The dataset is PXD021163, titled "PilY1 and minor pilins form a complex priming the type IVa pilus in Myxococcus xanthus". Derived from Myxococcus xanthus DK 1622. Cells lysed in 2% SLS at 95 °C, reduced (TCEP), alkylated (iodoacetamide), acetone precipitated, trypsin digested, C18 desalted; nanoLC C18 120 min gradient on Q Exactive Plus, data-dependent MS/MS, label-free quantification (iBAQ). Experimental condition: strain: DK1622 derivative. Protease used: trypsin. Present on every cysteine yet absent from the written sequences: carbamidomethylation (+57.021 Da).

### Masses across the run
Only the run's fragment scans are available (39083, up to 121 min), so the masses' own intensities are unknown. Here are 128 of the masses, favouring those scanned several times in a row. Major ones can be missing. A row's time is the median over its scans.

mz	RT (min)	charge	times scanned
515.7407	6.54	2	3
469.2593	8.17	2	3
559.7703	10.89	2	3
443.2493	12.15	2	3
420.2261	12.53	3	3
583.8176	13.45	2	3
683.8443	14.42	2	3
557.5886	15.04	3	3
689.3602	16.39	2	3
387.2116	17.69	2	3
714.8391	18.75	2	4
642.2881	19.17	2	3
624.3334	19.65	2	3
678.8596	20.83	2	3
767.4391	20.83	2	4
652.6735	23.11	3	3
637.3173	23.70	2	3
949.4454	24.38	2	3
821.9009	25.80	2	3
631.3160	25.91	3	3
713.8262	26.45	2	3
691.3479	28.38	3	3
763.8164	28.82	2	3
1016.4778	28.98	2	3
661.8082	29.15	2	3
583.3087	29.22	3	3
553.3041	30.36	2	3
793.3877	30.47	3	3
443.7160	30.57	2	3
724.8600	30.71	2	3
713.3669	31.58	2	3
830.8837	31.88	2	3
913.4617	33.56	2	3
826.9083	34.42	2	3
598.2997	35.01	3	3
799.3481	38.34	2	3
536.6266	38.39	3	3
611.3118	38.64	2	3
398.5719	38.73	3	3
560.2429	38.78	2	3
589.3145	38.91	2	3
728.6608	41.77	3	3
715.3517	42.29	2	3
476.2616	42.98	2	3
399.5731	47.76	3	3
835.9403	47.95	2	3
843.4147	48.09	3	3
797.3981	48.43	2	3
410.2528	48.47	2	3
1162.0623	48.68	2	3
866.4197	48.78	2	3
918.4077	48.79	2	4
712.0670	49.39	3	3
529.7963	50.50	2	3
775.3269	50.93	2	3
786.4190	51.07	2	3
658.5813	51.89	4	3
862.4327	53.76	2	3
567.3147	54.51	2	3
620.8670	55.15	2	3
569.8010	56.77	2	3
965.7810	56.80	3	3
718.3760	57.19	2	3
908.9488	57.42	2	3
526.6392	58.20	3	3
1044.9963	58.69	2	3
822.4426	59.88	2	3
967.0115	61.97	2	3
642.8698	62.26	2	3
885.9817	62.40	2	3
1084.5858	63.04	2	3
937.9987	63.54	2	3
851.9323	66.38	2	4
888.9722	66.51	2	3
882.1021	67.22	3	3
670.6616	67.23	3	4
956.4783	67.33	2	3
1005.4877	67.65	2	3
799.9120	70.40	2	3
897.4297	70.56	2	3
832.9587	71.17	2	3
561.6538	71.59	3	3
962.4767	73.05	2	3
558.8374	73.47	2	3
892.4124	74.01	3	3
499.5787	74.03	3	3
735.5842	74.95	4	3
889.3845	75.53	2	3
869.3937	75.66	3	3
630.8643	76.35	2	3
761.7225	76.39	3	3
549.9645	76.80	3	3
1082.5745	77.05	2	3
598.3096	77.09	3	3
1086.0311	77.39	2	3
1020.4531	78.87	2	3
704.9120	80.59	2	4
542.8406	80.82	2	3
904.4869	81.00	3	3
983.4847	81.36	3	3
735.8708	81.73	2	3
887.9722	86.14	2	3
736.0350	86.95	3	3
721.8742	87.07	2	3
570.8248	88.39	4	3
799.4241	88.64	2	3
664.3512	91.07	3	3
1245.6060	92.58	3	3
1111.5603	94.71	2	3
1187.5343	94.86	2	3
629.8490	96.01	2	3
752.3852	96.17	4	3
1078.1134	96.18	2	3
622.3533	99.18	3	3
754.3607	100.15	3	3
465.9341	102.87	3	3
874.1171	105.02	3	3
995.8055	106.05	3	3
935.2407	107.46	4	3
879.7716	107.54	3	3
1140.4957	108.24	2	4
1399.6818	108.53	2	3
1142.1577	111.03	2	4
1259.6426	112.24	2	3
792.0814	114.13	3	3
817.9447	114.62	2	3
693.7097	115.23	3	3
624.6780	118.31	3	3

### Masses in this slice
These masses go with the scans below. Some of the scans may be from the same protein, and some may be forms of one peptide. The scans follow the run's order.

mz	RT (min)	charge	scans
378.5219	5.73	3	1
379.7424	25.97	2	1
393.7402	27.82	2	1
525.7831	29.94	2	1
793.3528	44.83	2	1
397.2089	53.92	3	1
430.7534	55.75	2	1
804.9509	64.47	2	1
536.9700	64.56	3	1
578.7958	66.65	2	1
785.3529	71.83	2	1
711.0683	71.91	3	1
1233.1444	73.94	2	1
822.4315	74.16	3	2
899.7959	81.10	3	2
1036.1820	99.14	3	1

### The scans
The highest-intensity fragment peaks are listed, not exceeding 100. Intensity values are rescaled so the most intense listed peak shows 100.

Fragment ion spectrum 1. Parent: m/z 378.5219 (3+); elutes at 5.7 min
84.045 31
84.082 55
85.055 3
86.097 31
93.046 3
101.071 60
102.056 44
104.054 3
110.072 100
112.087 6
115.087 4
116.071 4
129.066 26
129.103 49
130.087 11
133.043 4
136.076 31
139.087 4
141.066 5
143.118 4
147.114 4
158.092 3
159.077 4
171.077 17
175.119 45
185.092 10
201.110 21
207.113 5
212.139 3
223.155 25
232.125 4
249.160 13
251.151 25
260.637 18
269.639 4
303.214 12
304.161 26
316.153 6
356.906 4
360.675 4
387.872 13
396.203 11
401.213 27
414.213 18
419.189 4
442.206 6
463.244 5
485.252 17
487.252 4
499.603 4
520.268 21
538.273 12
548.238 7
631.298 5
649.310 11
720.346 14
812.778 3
Best hit: HLYAEGCKR - 0.99
From: Methylmalonate-semialdehyde dehydrogenase (mmsA, Q1DG19)
Labelled peaks: 84.045 [imm E-H2O], 84.082 [imm K-NH3], 86.097 [imm L/I], 102.056 [imm E], 110.072 [imm H], 112.087 [imm R-NH3], 133.043 [imm C(cam)], 136.076 [imm Y], 158.092 [y_1-NH3], 175.119 [y_1], 223.155 [a_2], 232.125 [y_3²⁺], 251.151 [b_2], 260.637 [y_4²⁺], 303.214 [y_2], 316.153 [y_5-H2O²⁺], 360.675 [y_6²⁺], 396.203 [b_3-H2O], 414.213 [b_3], 442.206 [y_7²⁺], 463.244 [y_3], 485.252 [b_4], 520.268 [y_4], 631.298 [y_5-H2O], 649.310 [y_5], 720.346 [y_6]

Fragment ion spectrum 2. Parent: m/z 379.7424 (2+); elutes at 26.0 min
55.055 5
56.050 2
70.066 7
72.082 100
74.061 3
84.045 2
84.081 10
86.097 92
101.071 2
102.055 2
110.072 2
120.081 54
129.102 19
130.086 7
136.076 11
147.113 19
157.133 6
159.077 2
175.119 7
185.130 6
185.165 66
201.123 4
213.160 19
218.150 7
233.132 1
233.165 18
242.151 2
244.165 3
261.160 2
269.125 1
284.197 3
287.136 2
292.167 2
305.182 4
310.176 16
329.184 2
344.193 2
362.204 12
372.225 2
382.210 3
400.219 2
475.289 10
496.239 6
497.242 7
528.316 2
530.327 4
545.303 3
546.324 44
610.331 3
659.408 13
Best hit: VLALGSAK - 0.99
From: Methylmalonate-semialdehyde dehydrogenase (mmsA, Q1DG19)
Labelled peaks: 72.082 [imm V], 84.081 [imm K-NH3], 86.097 [imm L/I], 129.102 [y_1-H2O], 130.086 [y_1-NH3], 147.113 [y_1], 157.133 [LA-CO internal], 159.077 [SA internal], 185.130 [LA internal], 185.165 [a_2], 201.123 [y_2-NH3], 213.160 [b_2], 218.150 [y_2], 242.151 [ALG internal], 284.197 [b_3], 305.182 [y_3], 329.184 [ALGS internal], 344.193 [y_4-H2O], 362.204 [y_4], 475.289 [y_5], 528.316 [y_6-H2O], 546.324 [y_6], 659.408 [y_7]

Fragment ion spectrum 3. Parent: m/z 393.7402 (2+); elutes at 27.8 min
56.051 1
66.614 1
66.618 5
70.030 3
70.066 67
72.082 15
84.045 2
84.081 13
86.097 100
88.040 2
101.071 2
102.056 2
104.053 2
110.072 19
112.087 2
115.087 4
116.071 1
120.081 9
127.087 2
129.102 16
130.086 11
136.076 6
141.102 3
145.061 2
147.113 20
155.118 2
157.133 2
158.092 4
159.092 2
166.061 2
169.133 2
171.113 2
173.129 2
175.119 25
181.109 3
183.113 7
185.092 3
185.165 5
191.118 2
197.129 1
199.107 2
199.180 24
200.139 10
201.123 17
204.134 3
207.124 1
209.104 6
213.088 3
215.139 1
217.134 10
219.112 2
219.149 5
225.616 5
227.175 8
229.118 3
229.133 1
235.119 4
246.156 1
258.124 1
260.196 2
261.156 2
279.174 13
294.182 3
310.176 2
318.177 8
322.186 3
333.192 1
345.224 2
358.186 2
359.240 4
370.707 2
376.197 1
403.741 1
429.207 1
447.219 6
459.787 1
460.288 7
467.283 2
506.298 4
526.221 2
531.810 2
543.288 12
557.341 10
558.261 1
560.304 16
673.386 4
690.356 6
Best hit: LLLEGGGK - 0.99
From: RibD domain protein (MXAN_4511, Q1D3U3)
Labelled peaks: 84.045 [imm E-H2O], 84.081 [imm K-NH3], 86.097 [imm L/I], 102.056 [imm E], 129.102 [y_1-H2O], 130.086 [y_1-NH3], 147.113 [y_1], 199.180 [a_2], 204.134 [y_2], 227.175 [b_2], 261.156 [y_3], 318.177 [y_4], 429.207 [y_5-H2O], 447.219 [y_5], 560.304 [y_6], 673.386 [y_7]

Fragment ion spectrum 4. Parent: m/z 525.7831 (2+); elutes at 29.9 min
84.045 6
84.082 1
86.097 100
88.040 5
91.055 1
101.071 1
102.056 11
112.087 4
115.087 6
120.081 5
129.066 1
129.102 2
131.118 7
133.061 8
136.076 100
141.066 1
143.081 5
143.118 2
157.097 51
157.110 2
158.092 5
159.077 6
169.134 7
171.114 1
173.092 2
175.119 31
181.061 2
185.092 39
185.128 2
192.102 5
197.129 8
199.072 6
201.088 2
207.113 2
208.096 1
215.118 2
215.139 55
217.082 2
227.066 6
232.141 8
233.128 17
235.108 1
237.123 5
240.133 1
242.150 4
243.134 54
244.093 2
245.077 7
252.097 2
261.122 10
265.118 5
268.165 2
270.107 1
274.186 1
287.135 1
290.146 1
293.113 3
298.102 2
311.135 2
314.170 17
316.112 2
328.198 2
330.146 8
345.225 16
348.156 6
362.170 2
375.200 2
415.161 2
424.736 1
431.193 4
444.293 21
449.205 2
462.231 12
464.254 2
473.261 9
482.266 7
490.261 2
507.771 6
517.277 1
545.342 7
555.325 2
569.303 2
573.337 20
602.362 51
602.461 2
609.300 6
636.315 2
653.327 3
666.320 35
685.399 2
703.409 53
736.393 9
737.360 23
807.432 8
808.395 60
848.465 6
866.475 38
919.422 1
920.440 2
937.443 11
Best hit: SPYTGTVIGR - 0.99
From: Methylmalonate-semialdehyde dehydrogenase (mmsA, Q1DG19)
Labelled peaks: 86.097 [imm L/I], 112.087 [imm R-NH3], 136.076 [imm Y], 141.066 [TG-H2O internal], 143.118 [IG-CO internal], 157.097 [a_2], 157.110 [y_1-H2O], 158.092 [y_1-NH3], 159.077 [TG internal], 171.114 [IG internal], 175.119 [y_1], 185.092 [b_2], 232.141 [y_2], 233.128 [PY-CO internal], 237.123 [YT-CO internal], 261.122 [PY internal], 265.118 [YT internal], 328.198 [y_3-NH3], 330.146 [b_3-H2O], 345.225 [y_3], 348.156 [b_3], 362.170 [PYT internal], 424.736 [y_8-H2O²⁺], 431.193 [b_4-H2O], 444.293 [y_4], 449.205 [b_4], 473.261 [y_9-H2O²⁺], 482.266 [y_9²⁺], 545.342 [y_5], 602.362 [y_6], 685.399 [y_7-H2O], 703.409 [y_7], 848.465 [y_8-H2O], 866.475 [y_8]
Likely also present: LEAAGFSAER, charge 2, m/z 525.76; its peaks: 243.134 [b_2], 314.170 [b_3], 375.200 [y_3], 462.231 [y_4], 609.300 [y_5], 666.320 [y_6], 737.360 [y_7], 808.395 [y_8], 937.443 [y_9]

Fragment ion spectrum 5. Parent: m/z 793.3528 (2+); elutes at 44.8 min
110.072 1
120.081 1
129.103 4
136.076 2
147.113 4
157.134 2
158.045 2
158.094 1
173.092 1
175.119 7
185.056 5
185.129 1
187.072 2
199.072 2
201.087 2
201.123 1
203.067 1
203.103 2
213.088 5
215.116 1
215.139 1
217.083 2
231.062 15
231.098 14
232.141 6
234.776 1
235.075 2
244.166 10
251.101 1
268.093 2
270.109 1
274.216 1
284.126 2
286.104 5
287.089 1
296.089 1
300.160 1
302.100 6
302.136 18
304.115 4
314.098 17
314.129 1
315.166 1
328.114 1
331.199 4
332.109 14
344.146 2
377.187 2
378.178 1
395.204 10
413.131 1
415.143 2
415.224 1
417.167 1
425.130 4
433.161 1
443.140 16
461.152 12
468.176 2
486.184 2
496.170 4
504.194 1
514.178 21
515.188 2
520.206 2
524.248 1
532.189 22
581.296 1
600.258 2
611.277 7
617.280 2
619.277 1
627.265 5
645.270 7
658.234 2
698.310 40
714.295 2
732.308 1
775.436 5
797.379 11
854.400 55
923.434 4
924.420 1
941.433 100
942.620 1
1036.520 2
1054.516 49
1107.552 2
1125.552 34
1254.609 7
Best hit: TAETFDADGWM(+15.99)IGR - 0.90
From: RibD domain protein (MXAN_4511, Q1D3U3)
Labelled peaks: 120.081 [imm F], 158.094 [y_1-NH3], 173.092 [b_2], 175.119 [y_1], 215.116 [y_2-NH3], 232.141 [y_2], 284.126 [b_3-H2O], 302.136 [b_3], 698.310 [y_12-H2O²⁺]

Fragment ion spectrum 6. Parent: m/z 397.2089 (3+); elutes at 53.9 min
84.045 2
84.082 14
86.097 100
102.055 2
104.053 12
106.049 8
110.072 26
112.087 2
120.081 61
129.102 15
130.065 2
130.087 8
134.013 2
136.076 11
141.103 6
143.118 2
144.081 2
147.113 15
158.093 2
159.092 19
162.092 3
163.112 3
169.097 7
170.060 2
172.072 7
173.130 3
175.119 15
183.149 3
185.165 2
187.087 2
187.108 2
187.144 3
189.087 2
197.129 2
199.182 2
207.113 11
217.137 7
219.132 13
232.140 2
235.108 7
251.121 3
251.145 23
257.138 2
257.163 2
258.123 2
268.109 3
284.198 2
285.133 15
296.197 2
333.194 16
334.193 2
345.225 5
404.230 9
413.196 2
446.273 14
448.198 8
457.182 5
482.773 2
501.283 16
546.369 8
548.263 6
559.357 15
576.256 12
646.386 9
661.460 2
Best hit: FHYAGIPAWK - 0.99
From: DUF4336 domain-containing protein (MXAN_3981, Q1D5B2)
Labelled peaks: 84.082 [imm K-NH3], 86.097 [imm L/I], 110.072 [imm H], 120.081 [imm F], 129.102 [y_1-H2O], 130.087 [y_1-NH3], 136.076 [imm Y], 141.103 [PA-CO internal], 147.113 [y_1], 159.092 [imm W], 169.097 [PA internal], 251.145 [y_4²⁺], 257.138 [a_2], 258.123 [AW internal], 285.133 [b_2], 333.194 [y_2], 404.230 [y_3], 448.198 [b_3], 501.283 [y_4], 548.263 [a_5], 576.256 [b_5]
Likely also present: FSLTLGR, charge 2, m/z 397.23; its peaks: 175.119 [y_1], 232.140 [y_2], 235.108 [b_2], 345.225 [y_3], 446.273 [y_4], 559.357 [y_5], 646.386 [y_6]

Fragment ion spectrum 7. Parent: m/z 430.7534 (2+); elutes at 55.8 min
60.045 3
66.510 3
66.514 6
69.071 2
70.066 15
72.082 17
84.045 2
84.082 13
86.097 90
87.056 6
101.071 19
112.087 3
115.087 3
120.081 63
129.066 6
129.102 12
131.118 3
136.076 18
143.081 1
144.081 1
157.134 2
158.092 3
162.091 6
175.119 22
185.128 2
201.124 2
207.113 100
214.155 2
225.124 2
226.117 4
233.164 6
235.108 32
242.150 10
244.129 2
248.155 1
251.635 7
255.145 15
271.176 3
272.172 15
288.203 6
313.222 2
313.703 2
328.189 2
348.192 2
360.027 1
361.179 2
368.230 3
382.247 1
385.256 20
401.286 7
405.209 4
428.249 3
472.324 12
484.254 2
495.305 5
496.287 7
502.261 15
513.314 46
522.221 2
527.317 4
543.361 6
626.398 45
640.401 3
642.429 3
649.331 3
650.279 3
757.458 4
Best hit: SFIQLPR - 0.99
From: Methylmalonate-semialdehyde dehydrogenase (mmsA, Q1DG19)
Labelled peaks: 60.045 [a_1], 70.066 [imm P], 84.045 [imm Q-NH3], 86.097 [imm L/I], 101.071 [imm Q], 112.087 [imm R-NH3], 120.081 [imm F], 158.092 [y_1-NH3], 175.119 [y_1], 207.113 [a_2], 214.155 [IQ-CO internal], 235.108 [b_2], 242.150 [IQ internal], 255.145 [y_2-NH3], 272.172 [y_2], 313.703 [y_5²⁺], 348.192 [b_3], 368.230 [y_3-NH3], 385.256 [y_3], 495.305 [y_4-H2O], 496.287 [y_4-NH3], 513.314 [y_4], 626.398 [y_5]
Likely also present: GAYDKDVAALLR, charge 3, m/z 431.24; its peaks: 129.066 [b_2], 288.203 [y_2], 401.286 [y_3], 472.324 [y_4], 543.361 [y_5], 642.429 [y_6], 650.279 [b_6], 757.458 [y_7]

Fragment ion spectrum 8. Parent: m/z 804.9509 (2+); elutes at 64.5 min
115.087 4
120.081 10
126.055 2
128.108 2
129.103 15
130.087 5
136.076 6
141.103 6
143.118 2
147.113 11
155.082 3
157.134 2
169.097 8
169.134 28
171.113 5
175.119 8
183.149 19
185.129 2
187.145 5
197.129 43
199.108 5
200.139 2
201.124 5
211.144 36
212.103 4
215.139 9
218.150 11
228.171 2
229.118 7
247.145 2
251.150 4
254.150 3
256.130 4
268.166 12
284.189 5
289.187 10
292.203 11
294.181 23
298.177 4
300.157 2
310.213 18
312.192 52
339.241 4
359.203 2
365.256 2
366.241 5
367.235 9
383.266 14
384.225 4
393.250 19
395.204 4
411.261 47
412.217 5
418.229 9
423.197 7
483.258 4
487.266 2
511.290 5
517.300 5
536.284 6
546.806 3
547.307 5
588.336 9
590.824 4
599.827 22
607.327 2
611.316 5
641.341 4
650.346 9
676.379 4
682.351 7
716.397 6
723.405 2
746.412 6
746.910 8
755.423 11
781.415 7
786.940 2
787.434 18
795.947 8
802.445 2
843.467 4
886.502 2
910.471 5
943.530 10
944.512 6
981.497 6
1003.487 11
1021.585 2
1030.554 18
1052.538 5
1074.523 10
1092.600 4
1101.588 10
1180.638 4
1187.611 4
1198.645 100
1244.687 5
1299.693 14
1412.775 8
Best hit: VPLTPASGVAQAVEAAK - 0.99
From: Methylmalonate-semialdehyde dehydrogenase (mmsA, Q1DG19)
Labelled peaks: 129.103 [y_1-H2O], 130.087 [y_1-NH3], 141.103 [PA-CO internal], 143.118 [VA-CO internal], 147.113 [y_1], 169.097 [PA internal], 169.134 [a_2], 171.113 [VA internal], 183.149 [PL-CO internal], 187.145 [LT-CO internal], 197.129 [b_2], 199.108 [TP internal], 200.139 [y_2-H2O], 201.124 [y_2-NH3], 211.144 [PL internal], 215.139 [LT internal], 218.150 [y_2], 229.118 [VE internal], 256.130 [PAS internal], 289.187 [y_3], 292.203 [b_3-H2O], 294.181 [PLT-H2O internal], 300.157 [AVE internal], 310.213 [b_3], 312.192 [PLT internal], 383.266 [a_4], 393.250 [b_4-H2O], 411.261 [b_4], 412.217 [PASGV internal], 418.229 [y_4], 483.258 [PASGVA internal], 517.300 [y_5], 588.336 [y_6], 590.824 [y_13-H2O²⁺], 599.827 [y_13²⁺], 641.341 [y_14-H2O²⁺], 650.346 [y_14²⁺], 716.397 [y_7], 723.405 [b_8], 746.412 [y_16-H2O²⁺], 746.910 [y_16-NH3²⁺], 755.423 [y_16²⁺], 787.434 [y_8], 795.947 [prec-H2O²⁺], 886.502 [y_9], 943.530 [y_10], 1030.554 [y_11], 1092.600 [b_12], 1101.588 [y_12], 1180.638 [y_13-H2O], 1198.645 [y_13], 1299.693 [y_14], 1412.775 [y_15]

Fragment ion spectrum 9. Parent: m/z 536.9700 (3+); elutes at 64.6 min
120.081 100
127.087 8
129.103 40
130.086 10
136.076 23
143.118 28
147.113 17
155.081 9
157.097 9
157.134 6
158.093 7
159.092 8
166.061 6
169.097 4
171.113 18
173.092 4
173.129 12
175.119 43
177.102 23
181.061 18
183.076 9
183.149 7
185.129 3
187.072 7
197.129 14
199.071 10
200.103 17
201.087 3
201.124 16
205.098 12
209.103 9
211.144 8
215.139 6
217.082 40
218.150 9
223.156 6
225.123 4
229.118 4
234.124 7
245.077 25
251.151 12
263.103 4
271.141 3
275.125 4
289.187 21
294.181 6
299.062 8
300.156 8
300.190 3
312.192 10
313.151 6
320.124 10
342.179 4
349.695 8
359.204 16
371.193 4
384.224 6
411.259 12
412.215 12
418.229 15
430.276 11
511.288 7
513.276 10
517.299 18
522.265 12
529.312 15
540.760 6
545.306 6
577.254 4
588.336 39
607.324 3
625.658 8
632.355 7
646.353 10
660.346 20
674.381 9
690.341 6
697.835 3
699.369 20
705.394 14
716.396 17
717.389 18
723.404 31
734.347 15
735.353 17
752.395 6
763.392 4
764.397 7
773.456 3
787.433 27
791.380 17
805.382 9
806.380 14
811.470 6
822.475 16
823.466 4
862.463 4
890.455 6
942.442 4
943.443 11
The same neutral mass as scan 8, at another charge and at about the same time. The peaks in common include scan 8's y_1, y_2, y_3, y_4, y_5, y_6, y_7 and y_8.
Best hit: VPLTPASGVAQAVEAAK - 0.99
From: Methylmalonate-semialdehyde dehydrogenase (mmsA, Q1DG19)
Labelled peaks: 129.103 [y_1-H2O], 130.086 [y_1-NH3], 147.113 [y_1], 197.129 [b_2], 201.124 [y_2-NH3], 218.150 [y_2], 271.141 [AQA internal], 289.187 [y_3], 294.181 [PLT-H2O internal], 300.156 [AVE internal], 312.192 [PLT internal], 313.151 [PASG internal], 349.695 [y_7-H2O²⁺], 371.193 [AVEA internal], 411.259 [b_4], 418.229 [y_4], 517.299 [y_5], 588.336 [y_6], 699.369 [y_7-NH3], 705.394 [b_8-H2O], 716.396 [y_7], 723.404 [b_8], 787.433 [y_8], 822.475 [b_9]
Likely also present: DELGFDAVVDHHAPDFAER, charge 4, m/z 535.75; its peaks: 175.119 [y_1], 245.077 [b_2], 522.265 [y_4], 734.347 [y_6], 805.382 [y_7], 942.442 [y_8]

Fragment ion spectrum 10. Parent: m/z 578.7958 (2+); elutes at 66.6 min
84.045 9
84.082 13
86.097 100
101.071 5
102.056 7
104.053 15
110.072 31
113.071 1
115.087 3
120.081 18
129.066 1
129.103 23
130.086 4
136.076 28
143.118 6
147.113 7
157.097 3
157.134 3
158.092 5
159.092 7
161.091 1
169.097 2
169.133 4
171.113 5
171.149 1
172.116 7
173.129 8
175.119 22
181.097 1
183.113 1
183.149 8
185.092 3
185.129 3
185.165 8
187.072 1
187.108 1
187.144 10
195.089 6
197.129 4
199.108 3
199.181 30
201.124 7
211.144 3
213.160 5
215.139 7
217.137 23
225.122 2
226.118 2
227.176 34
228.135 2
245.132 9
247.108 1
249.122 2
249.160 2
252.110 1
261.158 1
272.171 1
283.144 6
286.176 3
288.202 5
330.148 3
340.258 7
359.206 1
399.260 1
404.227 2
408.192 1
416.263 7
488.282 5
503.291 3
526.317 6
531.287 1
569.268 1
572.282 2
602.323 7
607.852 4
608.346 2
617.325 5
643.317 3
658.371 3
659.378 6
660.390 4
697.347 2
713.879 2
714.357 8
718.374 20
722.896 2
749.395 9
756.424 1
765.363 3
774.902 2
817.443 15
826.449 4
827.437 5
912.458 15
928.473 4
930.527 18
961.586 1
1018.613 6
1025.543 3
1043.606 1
Best hit: MLYFADAGLR - 0.99
From: ABC-type uncharacterized transport system domain-containing protein (MXAN_4880, Q1D2T6)
Labelled peaks: 86.097 [imm L/I], 104.053 [imm M], 120.081 [imm F], 136.076 [imm Y], 158.092 [y_1-NH3], 175.119 [y_1], 217.137 [a_2], 245.132 [b_2], 288.202 [y_2], 408.192 [b_3], 416.263 [y_4], 531.287 [y_5], 602.323 [y_6], 749.395 [y_7], 912.458 [y_8], 1025.543 [y_9]
Likely also present: LLLVTEAEIR, charge 2, m/z 578.85; its peaks: 227.176 [b_2], 340.258 [b_3], 488.282 [y_4], 617.325 [y_5], 718.374 [y_6], 817.443 [y_7], 930.527 [y_8], 1043.606 [y_9]

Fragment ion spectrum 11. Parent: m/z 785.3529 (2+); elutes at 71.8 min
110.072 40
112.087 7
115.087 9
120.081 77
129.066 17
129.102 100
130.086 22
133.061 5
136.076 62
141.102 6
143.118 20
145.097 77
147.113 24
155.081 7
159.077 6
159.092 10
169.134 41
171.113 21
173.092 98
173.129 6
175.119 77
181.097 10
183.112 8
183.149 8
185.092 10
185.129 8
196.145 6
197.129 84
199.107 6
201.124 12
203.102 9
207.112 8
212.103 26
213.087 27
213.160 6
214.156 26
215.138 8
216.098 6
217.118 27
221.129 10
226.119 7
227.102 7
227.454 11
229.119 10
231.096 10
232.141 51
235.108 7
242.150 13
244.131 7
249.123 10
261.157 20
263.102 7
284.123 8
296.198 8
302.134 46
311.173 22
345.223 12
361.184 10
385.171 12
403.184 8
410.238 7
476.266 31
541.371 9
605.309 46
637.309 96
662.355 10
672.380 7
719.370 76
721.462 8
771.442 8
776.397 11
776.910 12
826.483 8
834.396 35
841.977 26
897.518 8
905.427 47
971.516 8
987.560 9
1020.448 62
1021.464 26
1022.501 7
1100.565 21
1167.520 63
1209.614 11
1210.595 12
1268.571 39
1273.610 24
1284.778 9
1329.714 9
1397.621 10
Compared with scan 5, the neutral mass is about 16.00 Da lighter. Recurring here: that scan's b_2, b_3, y_1 and y_2.
Best hit: TAETFDADGWMIGR - 0.99
From: RibD domain protein (MXAN_4511, Q1D3U3)
Labelled peaks: 112.087 [imm R-NH3], 120.081 [imm F], 143.118 [IG-CO internal], 145.097 [a_2], 155.081 [b_2-H2O], 159.092 [imm W], 171.113 [IG internal], 173.092 [b_2], 175.119 [y_1], 203.102 [ET-CO internal], 213.087 [ET-H2O internal], 221.129 [TF-CO internal], 231.096 [ET internal], 232.141 [y_2], 235.108 [FD-CO internal], 249.123 [TF internal], 263.102 [FD internal], 284.123 [b_3-H2O], 302.134 [b_3], 345.223 [y_3], 385.171 [b_4-H2O], 403.184 [b_4], 476.266 [y_4], 662.355 [y_5], 719.370 [y_6], 834.396 [y_7], 905.427 [y_8], 1020.448 [y_9], 1167.520 [y_10], 1268.571 [y_11], 1397.621 [y_12]

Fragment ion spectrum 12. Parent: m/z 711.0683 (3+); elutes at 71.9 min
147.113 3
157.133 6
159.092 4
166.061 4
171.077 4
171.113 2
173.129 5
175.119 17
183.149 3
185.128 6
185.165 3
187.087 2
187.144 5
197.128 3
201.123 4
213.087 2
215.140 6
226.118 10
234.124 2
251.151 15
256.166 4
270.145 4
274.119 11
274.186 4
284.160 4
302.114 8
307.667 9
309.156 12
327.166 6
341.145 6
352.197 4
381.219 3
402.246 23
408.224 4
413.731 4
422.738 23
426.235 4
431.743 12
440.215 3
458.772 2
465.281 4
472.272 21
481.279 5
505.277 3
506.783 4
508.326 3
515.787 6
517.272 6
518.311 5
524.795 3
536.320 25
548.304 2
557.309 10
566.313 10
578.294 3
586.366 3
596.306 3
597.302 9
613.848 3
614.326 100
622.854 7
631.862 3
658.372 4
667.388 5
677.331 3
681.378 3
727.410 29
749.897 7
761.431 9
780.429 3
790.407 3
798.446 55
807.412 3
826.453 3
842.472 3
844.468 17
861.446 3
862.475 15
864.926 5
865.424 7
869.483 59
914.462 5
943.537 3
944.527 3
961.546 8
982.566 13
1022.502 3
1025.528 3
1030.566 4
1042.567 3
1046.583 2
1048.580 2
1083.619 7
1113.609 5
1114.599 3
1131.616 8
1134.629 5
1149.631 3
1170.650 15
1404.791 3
Best hit: IHTLAPQTVSTLAAIPDQVR - 0.99
From: ABC-type uncharacterized transport system domain-containing protein (MXAN_4880, Q1D2T6)
Labelled peaks: 157.133 [LA-CO internal], 173.129 [TV-CO internal], 175.119 [y_1], 185.128 [LA internal], 187.144 [TL-CO internal], 197.128 [TL-H2O internal], 201.123 [TV internal], 213.087 [PD internal], 215.140 [TL internal], 226.118 [PQ internal], 251.151 [b_2], 256.166 [LAA internal], 274.186 [y_2], 307.667 [y_5²⁺], 309.156 [PQT-H2O internal], 327.166 [PQT internal], 341.145 [PDQ internal], 352.197 [b_3], 381.219 [b_7²⁺], 402.246 [y_3], 422.738 [b_8-H2O²⁺], 426.235 [PQTV internal], 431.743 [b_8²⁺], 440.215 [PDQV internal], 465.281 [b_4], 472.272 [b_9-H2O²⁺], 481.279 [b_9²⁺], 508.326 [a_5], 515.787 [b_10-H2O²⁺], 517.272 [y_4], 518.311 [b_5-H2O], 524.795 [b_10²⁺], 536.320 [b_5], 566.313 [b_11-H2O²⁺], 597.302 [y_5-NH3], 614.326 [y_5], 622.854 [b_12-H2O²⁺], 631.862 [b_12²⁺], 658.372 [b_13-H2O²⁺], 727.410 [y_6], 761.431 [b_7], 780.429 [y_7-H2O], 798.446 [y_7], 844.468 [b_8-H2O], 862.475 [b_8], 869.483 [y_8], 943.537 [b_9-H2O], 944.527 [b_9-NH3], 961.546 [b_9], 982.566 [y_9], 1030.566 [b_10-H2O], 1048.580 [b_10], 1083.619 [y_10], 1131.616 [b_11-H2O], 1149.631 [b_11], 1170.650 [y_11], 1404.791 [b_14]

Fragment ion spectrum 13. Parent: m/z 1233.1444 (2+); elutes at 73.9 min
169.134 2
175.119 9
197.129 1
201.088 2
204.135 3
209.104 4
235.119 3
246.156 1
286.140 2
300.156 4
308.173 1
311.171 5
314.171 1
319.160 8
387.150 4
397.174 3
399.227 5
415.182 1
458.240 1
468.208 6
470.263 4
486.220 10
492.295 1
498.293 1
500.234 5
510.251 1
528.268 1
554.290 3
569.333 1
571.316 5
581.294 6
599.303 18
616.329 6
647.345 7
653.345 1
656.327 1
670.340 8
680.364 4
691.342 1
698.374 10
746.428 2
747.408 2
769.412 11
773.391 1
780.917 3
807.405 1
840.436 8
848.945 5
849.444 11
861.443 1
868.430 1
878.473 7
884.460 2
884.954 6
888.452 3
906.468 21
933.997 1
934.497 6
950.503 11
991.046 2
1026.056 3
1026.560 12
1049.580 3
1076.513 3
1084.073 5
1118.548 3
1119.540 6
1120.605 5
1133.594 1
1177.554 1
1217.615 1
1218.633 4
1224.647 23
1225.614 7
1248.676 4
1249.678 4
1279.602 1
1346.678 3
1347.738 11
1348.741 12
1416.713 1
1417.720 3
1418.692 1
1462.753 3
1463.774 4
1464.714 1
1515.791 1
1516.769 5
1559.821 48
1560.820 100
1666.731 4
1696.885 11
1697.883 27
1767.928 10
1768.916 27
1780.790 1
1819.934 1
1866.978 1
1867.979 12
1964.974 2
Best hit: EAVDALVAHPDVQAVGFVGSSAVAR - 0.99
From: Methylmalonate-semialdehyde dehydrogenase (mmsA, Q1DG19)
Labelled peaks: 175.119 [y_1], 201.088 [b_2], 209.104 [AH internal], 235.119 [HP internal], 246.156 [y_2], 286.140 [AVD internal], 300.156 [b_3], 308.173 [VAH internal], 397.174 [b_4-H2O], 399.227 [VDAL internal], 415.182 [b_4], 468.208 [b_5-H2O], 486.220 [b_5], 581.294 [b_6-H2O], 599.303 [b_6], 616.329 [y_13-NH3²⁺], 647.345 [y_7], 680.364 [b_7-H2O], 698.374 [b_7], 769.412 [b_8], 840.436 [y_17-NH3²⁺], 848.945 [y_17²⁺], 878.473 [a_9], 884.460 [y_18²⁺], 888.452 [b_9-H2O], 906.468 [b_9], 933.997 [y_19²⁺], 950.503 [y_10], 1026.056 [y_21²⁺], 1049.580 [y_11], 1118.548 [b_11], 1120.605 [y_12], 1217.615 [b_12], 1224.647 [prec-NH3²⁺], 1248.676 [y_13], 1249.678 [y_13 M+1], 1347.738 [y_14], 1348.741 [y_14 M+1], 1416.713 [b_14], 1462.753 [y_15], 1515.791 [b_15], 1559.821 [y_16], 1696.885 [y_17], 1767.928 [y_18], 1866.978 [y_19]

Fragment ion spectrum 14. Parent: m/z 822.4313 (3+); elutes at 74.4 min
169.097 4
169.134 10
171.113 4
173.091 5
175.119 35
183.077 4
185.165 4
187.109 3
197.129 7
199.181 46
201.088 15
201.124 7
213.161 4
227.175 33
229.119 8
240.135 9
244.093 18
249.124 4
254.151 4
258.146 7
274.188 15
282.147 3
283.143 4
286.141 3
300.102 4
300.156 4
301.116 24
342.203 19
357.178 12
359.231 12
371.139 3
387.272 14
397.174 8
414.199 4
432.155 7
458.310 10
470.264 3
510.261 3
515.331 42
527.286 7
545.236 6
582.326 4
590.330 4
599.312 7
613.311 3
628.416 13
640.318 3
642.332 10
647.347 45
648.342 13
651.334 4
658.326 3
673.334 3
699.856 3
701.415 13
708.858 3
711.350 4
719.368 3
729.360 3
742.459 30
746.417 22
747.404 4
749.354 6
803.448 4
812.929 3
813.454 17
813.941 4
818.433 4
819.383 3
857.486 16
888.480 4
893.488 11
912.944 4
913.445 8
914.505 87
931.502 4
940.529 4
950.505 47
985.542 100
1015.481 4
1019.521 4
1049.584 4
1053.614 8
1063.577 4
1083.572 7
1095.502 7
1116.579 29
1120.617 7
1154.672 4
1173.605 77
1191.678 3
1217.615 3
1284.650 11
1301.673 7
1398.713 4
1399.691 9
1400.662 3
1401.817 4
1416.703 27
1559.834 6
Same neutral mass as scan 13, in a different charge state and at about the same time. The peaks in common include that scan's b_12, b_14, y_1, y_7, y_10, y_11, y_12 and y_16.
Best hit: EAVDALVAHPDVQAVGFVGSSAVAR - 0.98
From: Methylmalonate-semialdehyde dehydrogenase (mmsA, Q1DG19)
Labelled peaks: 173.091 [a_2], 175.119 [y_1], 183.077 [b_2-H2O], 201.088 [b_2], 240.135 [SAV-H2O internal], 258.146 [SAV internal], 282.147 [b_3-H2O], 286.141 [AVD internal], 300.156 [b_3], 357.178 [AVDA internal], 397.174 [b_4-H2O], 414.199 [DVQA internal], 590.330 [y_6], 599.312 [b_6], 647.347 [y_7], 673.334 [b_13²⁺], 699.856 [b_14-H2O²⁺], 708.858 [b_14²⁺], 746.417 [y_8], 893.488 [y_9], 950.505 [y_10], 1049.584 [y_11], 1083.572 [y_22²⁺], 1120.617 [y_12], 1217.615 [b_12], 1398.713 [b_14-H2O], 1399.691 [b_14-NH3], 1416.703 [b_14], 1559.834 [y_16]
Likely also present: LLDQGMAGDNIGALVR, charge 2, m/z 821.93; its peaks: 227.175 [b_2], 274.188 [y_2], 342.203 [b_3], 387.272 [y_3], 458.310 [y_4], 470.264 [b_4], 515.331 [y_5], 527.286 [b_5], 628.416 [y_6], 658.326 [b_6], 729.360 [b_7], 742.459 [y_7], 857.486 [y_8], 914.505 [y_9], 985.542 [y_10], 1116.579 [y_11], 1173.605 [y_12], 1301.673 [y_13]

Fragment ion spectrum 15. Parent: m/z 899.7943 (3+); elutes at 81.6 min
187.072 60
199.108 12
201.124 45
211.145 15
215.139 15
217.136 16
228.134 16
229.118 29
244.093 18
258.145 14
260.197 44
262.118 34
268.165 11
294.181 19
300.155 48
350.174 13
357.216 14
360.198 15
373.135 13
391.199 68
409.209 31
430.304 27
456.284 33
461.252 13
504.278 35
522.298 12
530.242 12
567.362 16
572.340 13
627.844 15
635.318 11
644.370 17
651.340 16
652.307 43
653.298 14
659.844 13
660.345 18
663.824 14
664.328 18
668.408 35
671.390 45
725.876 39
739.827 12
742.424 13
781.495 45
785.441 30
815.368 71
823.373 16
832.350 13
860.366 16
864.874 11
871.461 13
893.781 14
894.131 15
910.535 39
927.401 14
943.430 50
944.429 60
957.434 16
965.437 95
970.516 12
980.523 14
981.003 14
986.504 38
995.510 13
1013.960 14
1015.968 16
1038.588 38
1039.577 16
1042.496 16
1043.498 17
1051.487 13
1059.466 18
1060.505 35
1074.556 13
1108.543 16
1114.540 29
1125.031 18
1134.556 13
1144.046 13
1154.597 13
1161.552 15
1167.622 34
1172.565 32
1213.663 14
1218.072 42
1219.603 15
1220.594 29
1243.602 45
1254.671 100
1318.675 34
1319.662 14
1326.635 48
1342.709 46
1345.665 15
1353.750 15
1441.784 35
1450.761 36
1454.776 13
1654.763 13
Best hit: GEGEYATHTLLATVSEQELTHAVLK - 0.99
From: ABC-type uncharacterized transport system domain-containing protein (MXAN_4880, Q1D2T6)
Labelled peaks: 187.072 [b_2], 244.093 [b_3], 260.197 [y_2], 373.135 [b_4], 430.304 [y_4], 530.242 [b_10²⁺], 567.362 [y_5], 627.844 [y_11²⁺], 663.824 [b_13-H2O²⁺], 664.328 [b_13-H2O²⁺ M+1], 668.408 [y_6], 781.495 [y_7], 893.781 [prec-H2O³⁺], 894.131 [prec-NH3³⁺], 910.535 [y_8], 1038.588 [y_9], 1059.466 [b_10], 1134.556 [b_21²⁺], 1154.597 [y_21-NH3²⁺], 1161.552 [b_22-NH3²⁺], 1167.622 [y_10], 1172.565 [b_11], 1219.603 [b_23²⁺], 1243.602 [b_12], 1254.671 [y_11], 1326.635 [b_13-H2O], 1353.750 [y_12], 1454.776 [y_13]
Likely also present: FNSVEEVRDTFGEAAVQYYEQGR, charge 3, m/z 898.75; its peaks: 262.118 [b_2], 360.198 [y_3], 652.307 [y_5], 815.368 [y_6], 943.430 [y_7], 1042.496 [y_8]

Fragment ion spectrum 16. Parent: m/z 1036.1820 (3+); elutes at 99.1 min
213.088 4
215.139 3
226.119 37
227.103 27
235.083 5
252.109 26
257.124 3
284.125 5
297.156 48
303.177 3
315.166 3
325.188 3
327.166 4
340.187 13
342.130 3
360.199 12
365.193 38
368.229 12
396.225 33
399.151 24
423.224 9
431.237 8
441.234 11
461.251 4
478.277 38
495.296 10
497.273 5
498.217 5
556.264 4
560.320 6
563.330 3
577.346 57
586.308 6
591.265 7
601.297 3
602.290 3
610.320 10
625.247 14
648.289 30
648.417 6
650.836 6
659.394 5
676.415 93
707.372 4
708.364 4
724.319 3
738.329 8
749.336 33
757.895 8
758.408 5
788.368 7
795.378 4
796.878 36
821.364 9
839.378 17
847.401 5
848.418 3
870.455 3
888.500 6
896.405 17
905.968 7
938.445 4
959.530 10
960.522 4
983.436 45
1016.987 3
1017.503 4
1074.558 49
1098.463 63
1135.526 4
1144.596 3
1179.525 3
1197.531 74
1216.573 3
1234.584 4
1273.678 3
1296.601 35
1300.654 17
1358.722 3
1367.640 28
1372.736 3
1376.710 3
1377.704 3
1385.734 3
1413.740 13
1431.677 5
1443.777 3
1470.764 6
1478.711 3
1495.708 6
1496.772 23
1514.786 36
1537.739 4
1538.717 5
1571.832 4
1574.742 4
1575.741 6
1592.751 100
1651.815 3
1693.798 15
Best hit: NHLIVVPDADPELTPQAVVDSFTGCAGQR - 0.99
From: Methylmalonate-semialdehyde dehydrogenase (mmsA, Q1DG19)
Labelled peaks: 213.088 [PD internal], 215.139 [LT internal], 226.119 [PQ internal], 227.103 [PE internal], 235.083 [b_2-NH3], 252.109 [b_2], 257.124 [AGQ internal], 284.125 [PDA internal], 297.156 [PQA internal], 303.177 [y_2], 327.166 [TPQ internal], 340.187 [PEL internal], 342.130 [DPE internal], 360.199 [y_3], 365.193 [b_3], 396.225 [PQAV internal], 399.151 [PDAD internal], 431.237 [y_4], 441.234 [PELT internal], 461.251 [b_4-NH3], 478.277 [b_4], 495.296 [PQAVV internal], 560.320 [b_5-NH3], 577.346 [b_5], 586.308 [b_11²⁺], 591.265 [y_5], 610.320 [PQAVVD internal], 625.247 [PDADPE internal], 648.289 [y_6], 648.417 [a_6], 650.836 [b_12²⁺], 659.394 [b_6-NH3], 676.415 [b_6], 707.372 [b_13²⁺], 749.336 [y_7], 757.895 [b_14²⁺], 788.368 [y_15-NH3²⁺], 796.878 [y_15²⁺], 847.401 [y_16²⁺], 870.455 [b_16²⁺], 888.500 [b_8], 896.405 [y_8], 905.968 [b_17²⁺], 959.530 [b_9], 983.436 [y_9], 1016.987 [y_19²⁺], 1074.558 [b_10], 1098.463 [y_10], 1179.525 [y_11-H2O], 1197.531 [y_11], 1296.601 [y_12], 1300.654 [b_12], 1367.640 [y_13], 1385.734 [a_13], 1413.740 [b_13], 1495.708 [y_14], 1514.786 [b_14], 1574.742 [y_15-H2O], 1575.741 [y_15-H2O M+1], 1592.751 [y_15], 1693.798 [y_16]

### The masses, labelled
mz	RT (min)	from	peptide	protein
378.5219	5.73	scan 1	HLYAEGCKR	mmsA
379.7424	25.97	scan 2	VLALGSAK	mmsA
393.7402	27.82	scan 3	LLLEGGGK	RibD domain protein (Q1D3U3)
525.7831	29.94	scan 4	SPYTGTVIGR	mmsA
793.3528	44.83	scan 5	TAETFDADGWM(+15.99)IGR	RibD domain protein (Q1D3U3)
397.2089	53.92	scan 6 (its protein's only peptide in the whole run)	FHYAGIPAWK	DUF4336 domain-containing protein (Q1D5B2) (rests on one peptide)
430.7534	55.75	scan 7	SFIQLPR	mmsA
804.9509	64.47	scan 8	VPLTPASGVAQAVEAAK	mmsA
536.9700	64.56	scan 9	VPLTPASGVAQAVEAAK	mmsA
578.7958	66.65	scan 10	MLYFADAGLR	ABC-type uncharacterized transport system domain-containing protein (Q1D2T6)
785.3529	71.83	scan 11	TAETFDADGWMIGR	RibD domain protein (Q1D3U3)
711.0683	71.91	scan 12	IHTLAPQTVSTLAAIPDQVR	ABC-type uncharacterized transport system domain-containing protein (Q1D2T6)
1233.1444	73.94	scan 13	EAVDALVAHPDVQAVGFVGSSAVAR	mmsA
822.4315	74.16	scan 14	EAVDALVAHPDVQAVGFVGSSAVAR	mmsA
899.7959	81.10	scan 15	GEGEYATHTLLATVSEQELTHAVLK	ABC-type uncharacterized transport system domain-containing protein (Q1D2T6)
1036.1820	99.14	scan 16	NHLIVVPDADPELTPQAVVDSFTGCAGQR	mmsA

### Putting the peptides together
- Scans 1, 2, 4, 7, 8, 9, 13, 14 and 16: 7 peptides of Methylmalonate-semialdehyde dehydrogenase (mmsA, Q1DG19). These scans cover residues 2-8, 34-60, 215-248 and 252-288 of its 494 residues.
- Scans 3, 5 and 11: 2 peptides of RibD domain protein (MXAN_4511, Q1D3U3). These scans cover residues 39-52 and 158-165 of its 235 residues.
- Scans 10, 12 and 15: 3 peptides of ABC-type uncharacterized transport system domain-containing protein (MXAN_4880, Q1D2T6). These scans cover residues 104-123, 184-208 and 301-310 of its 523 residues.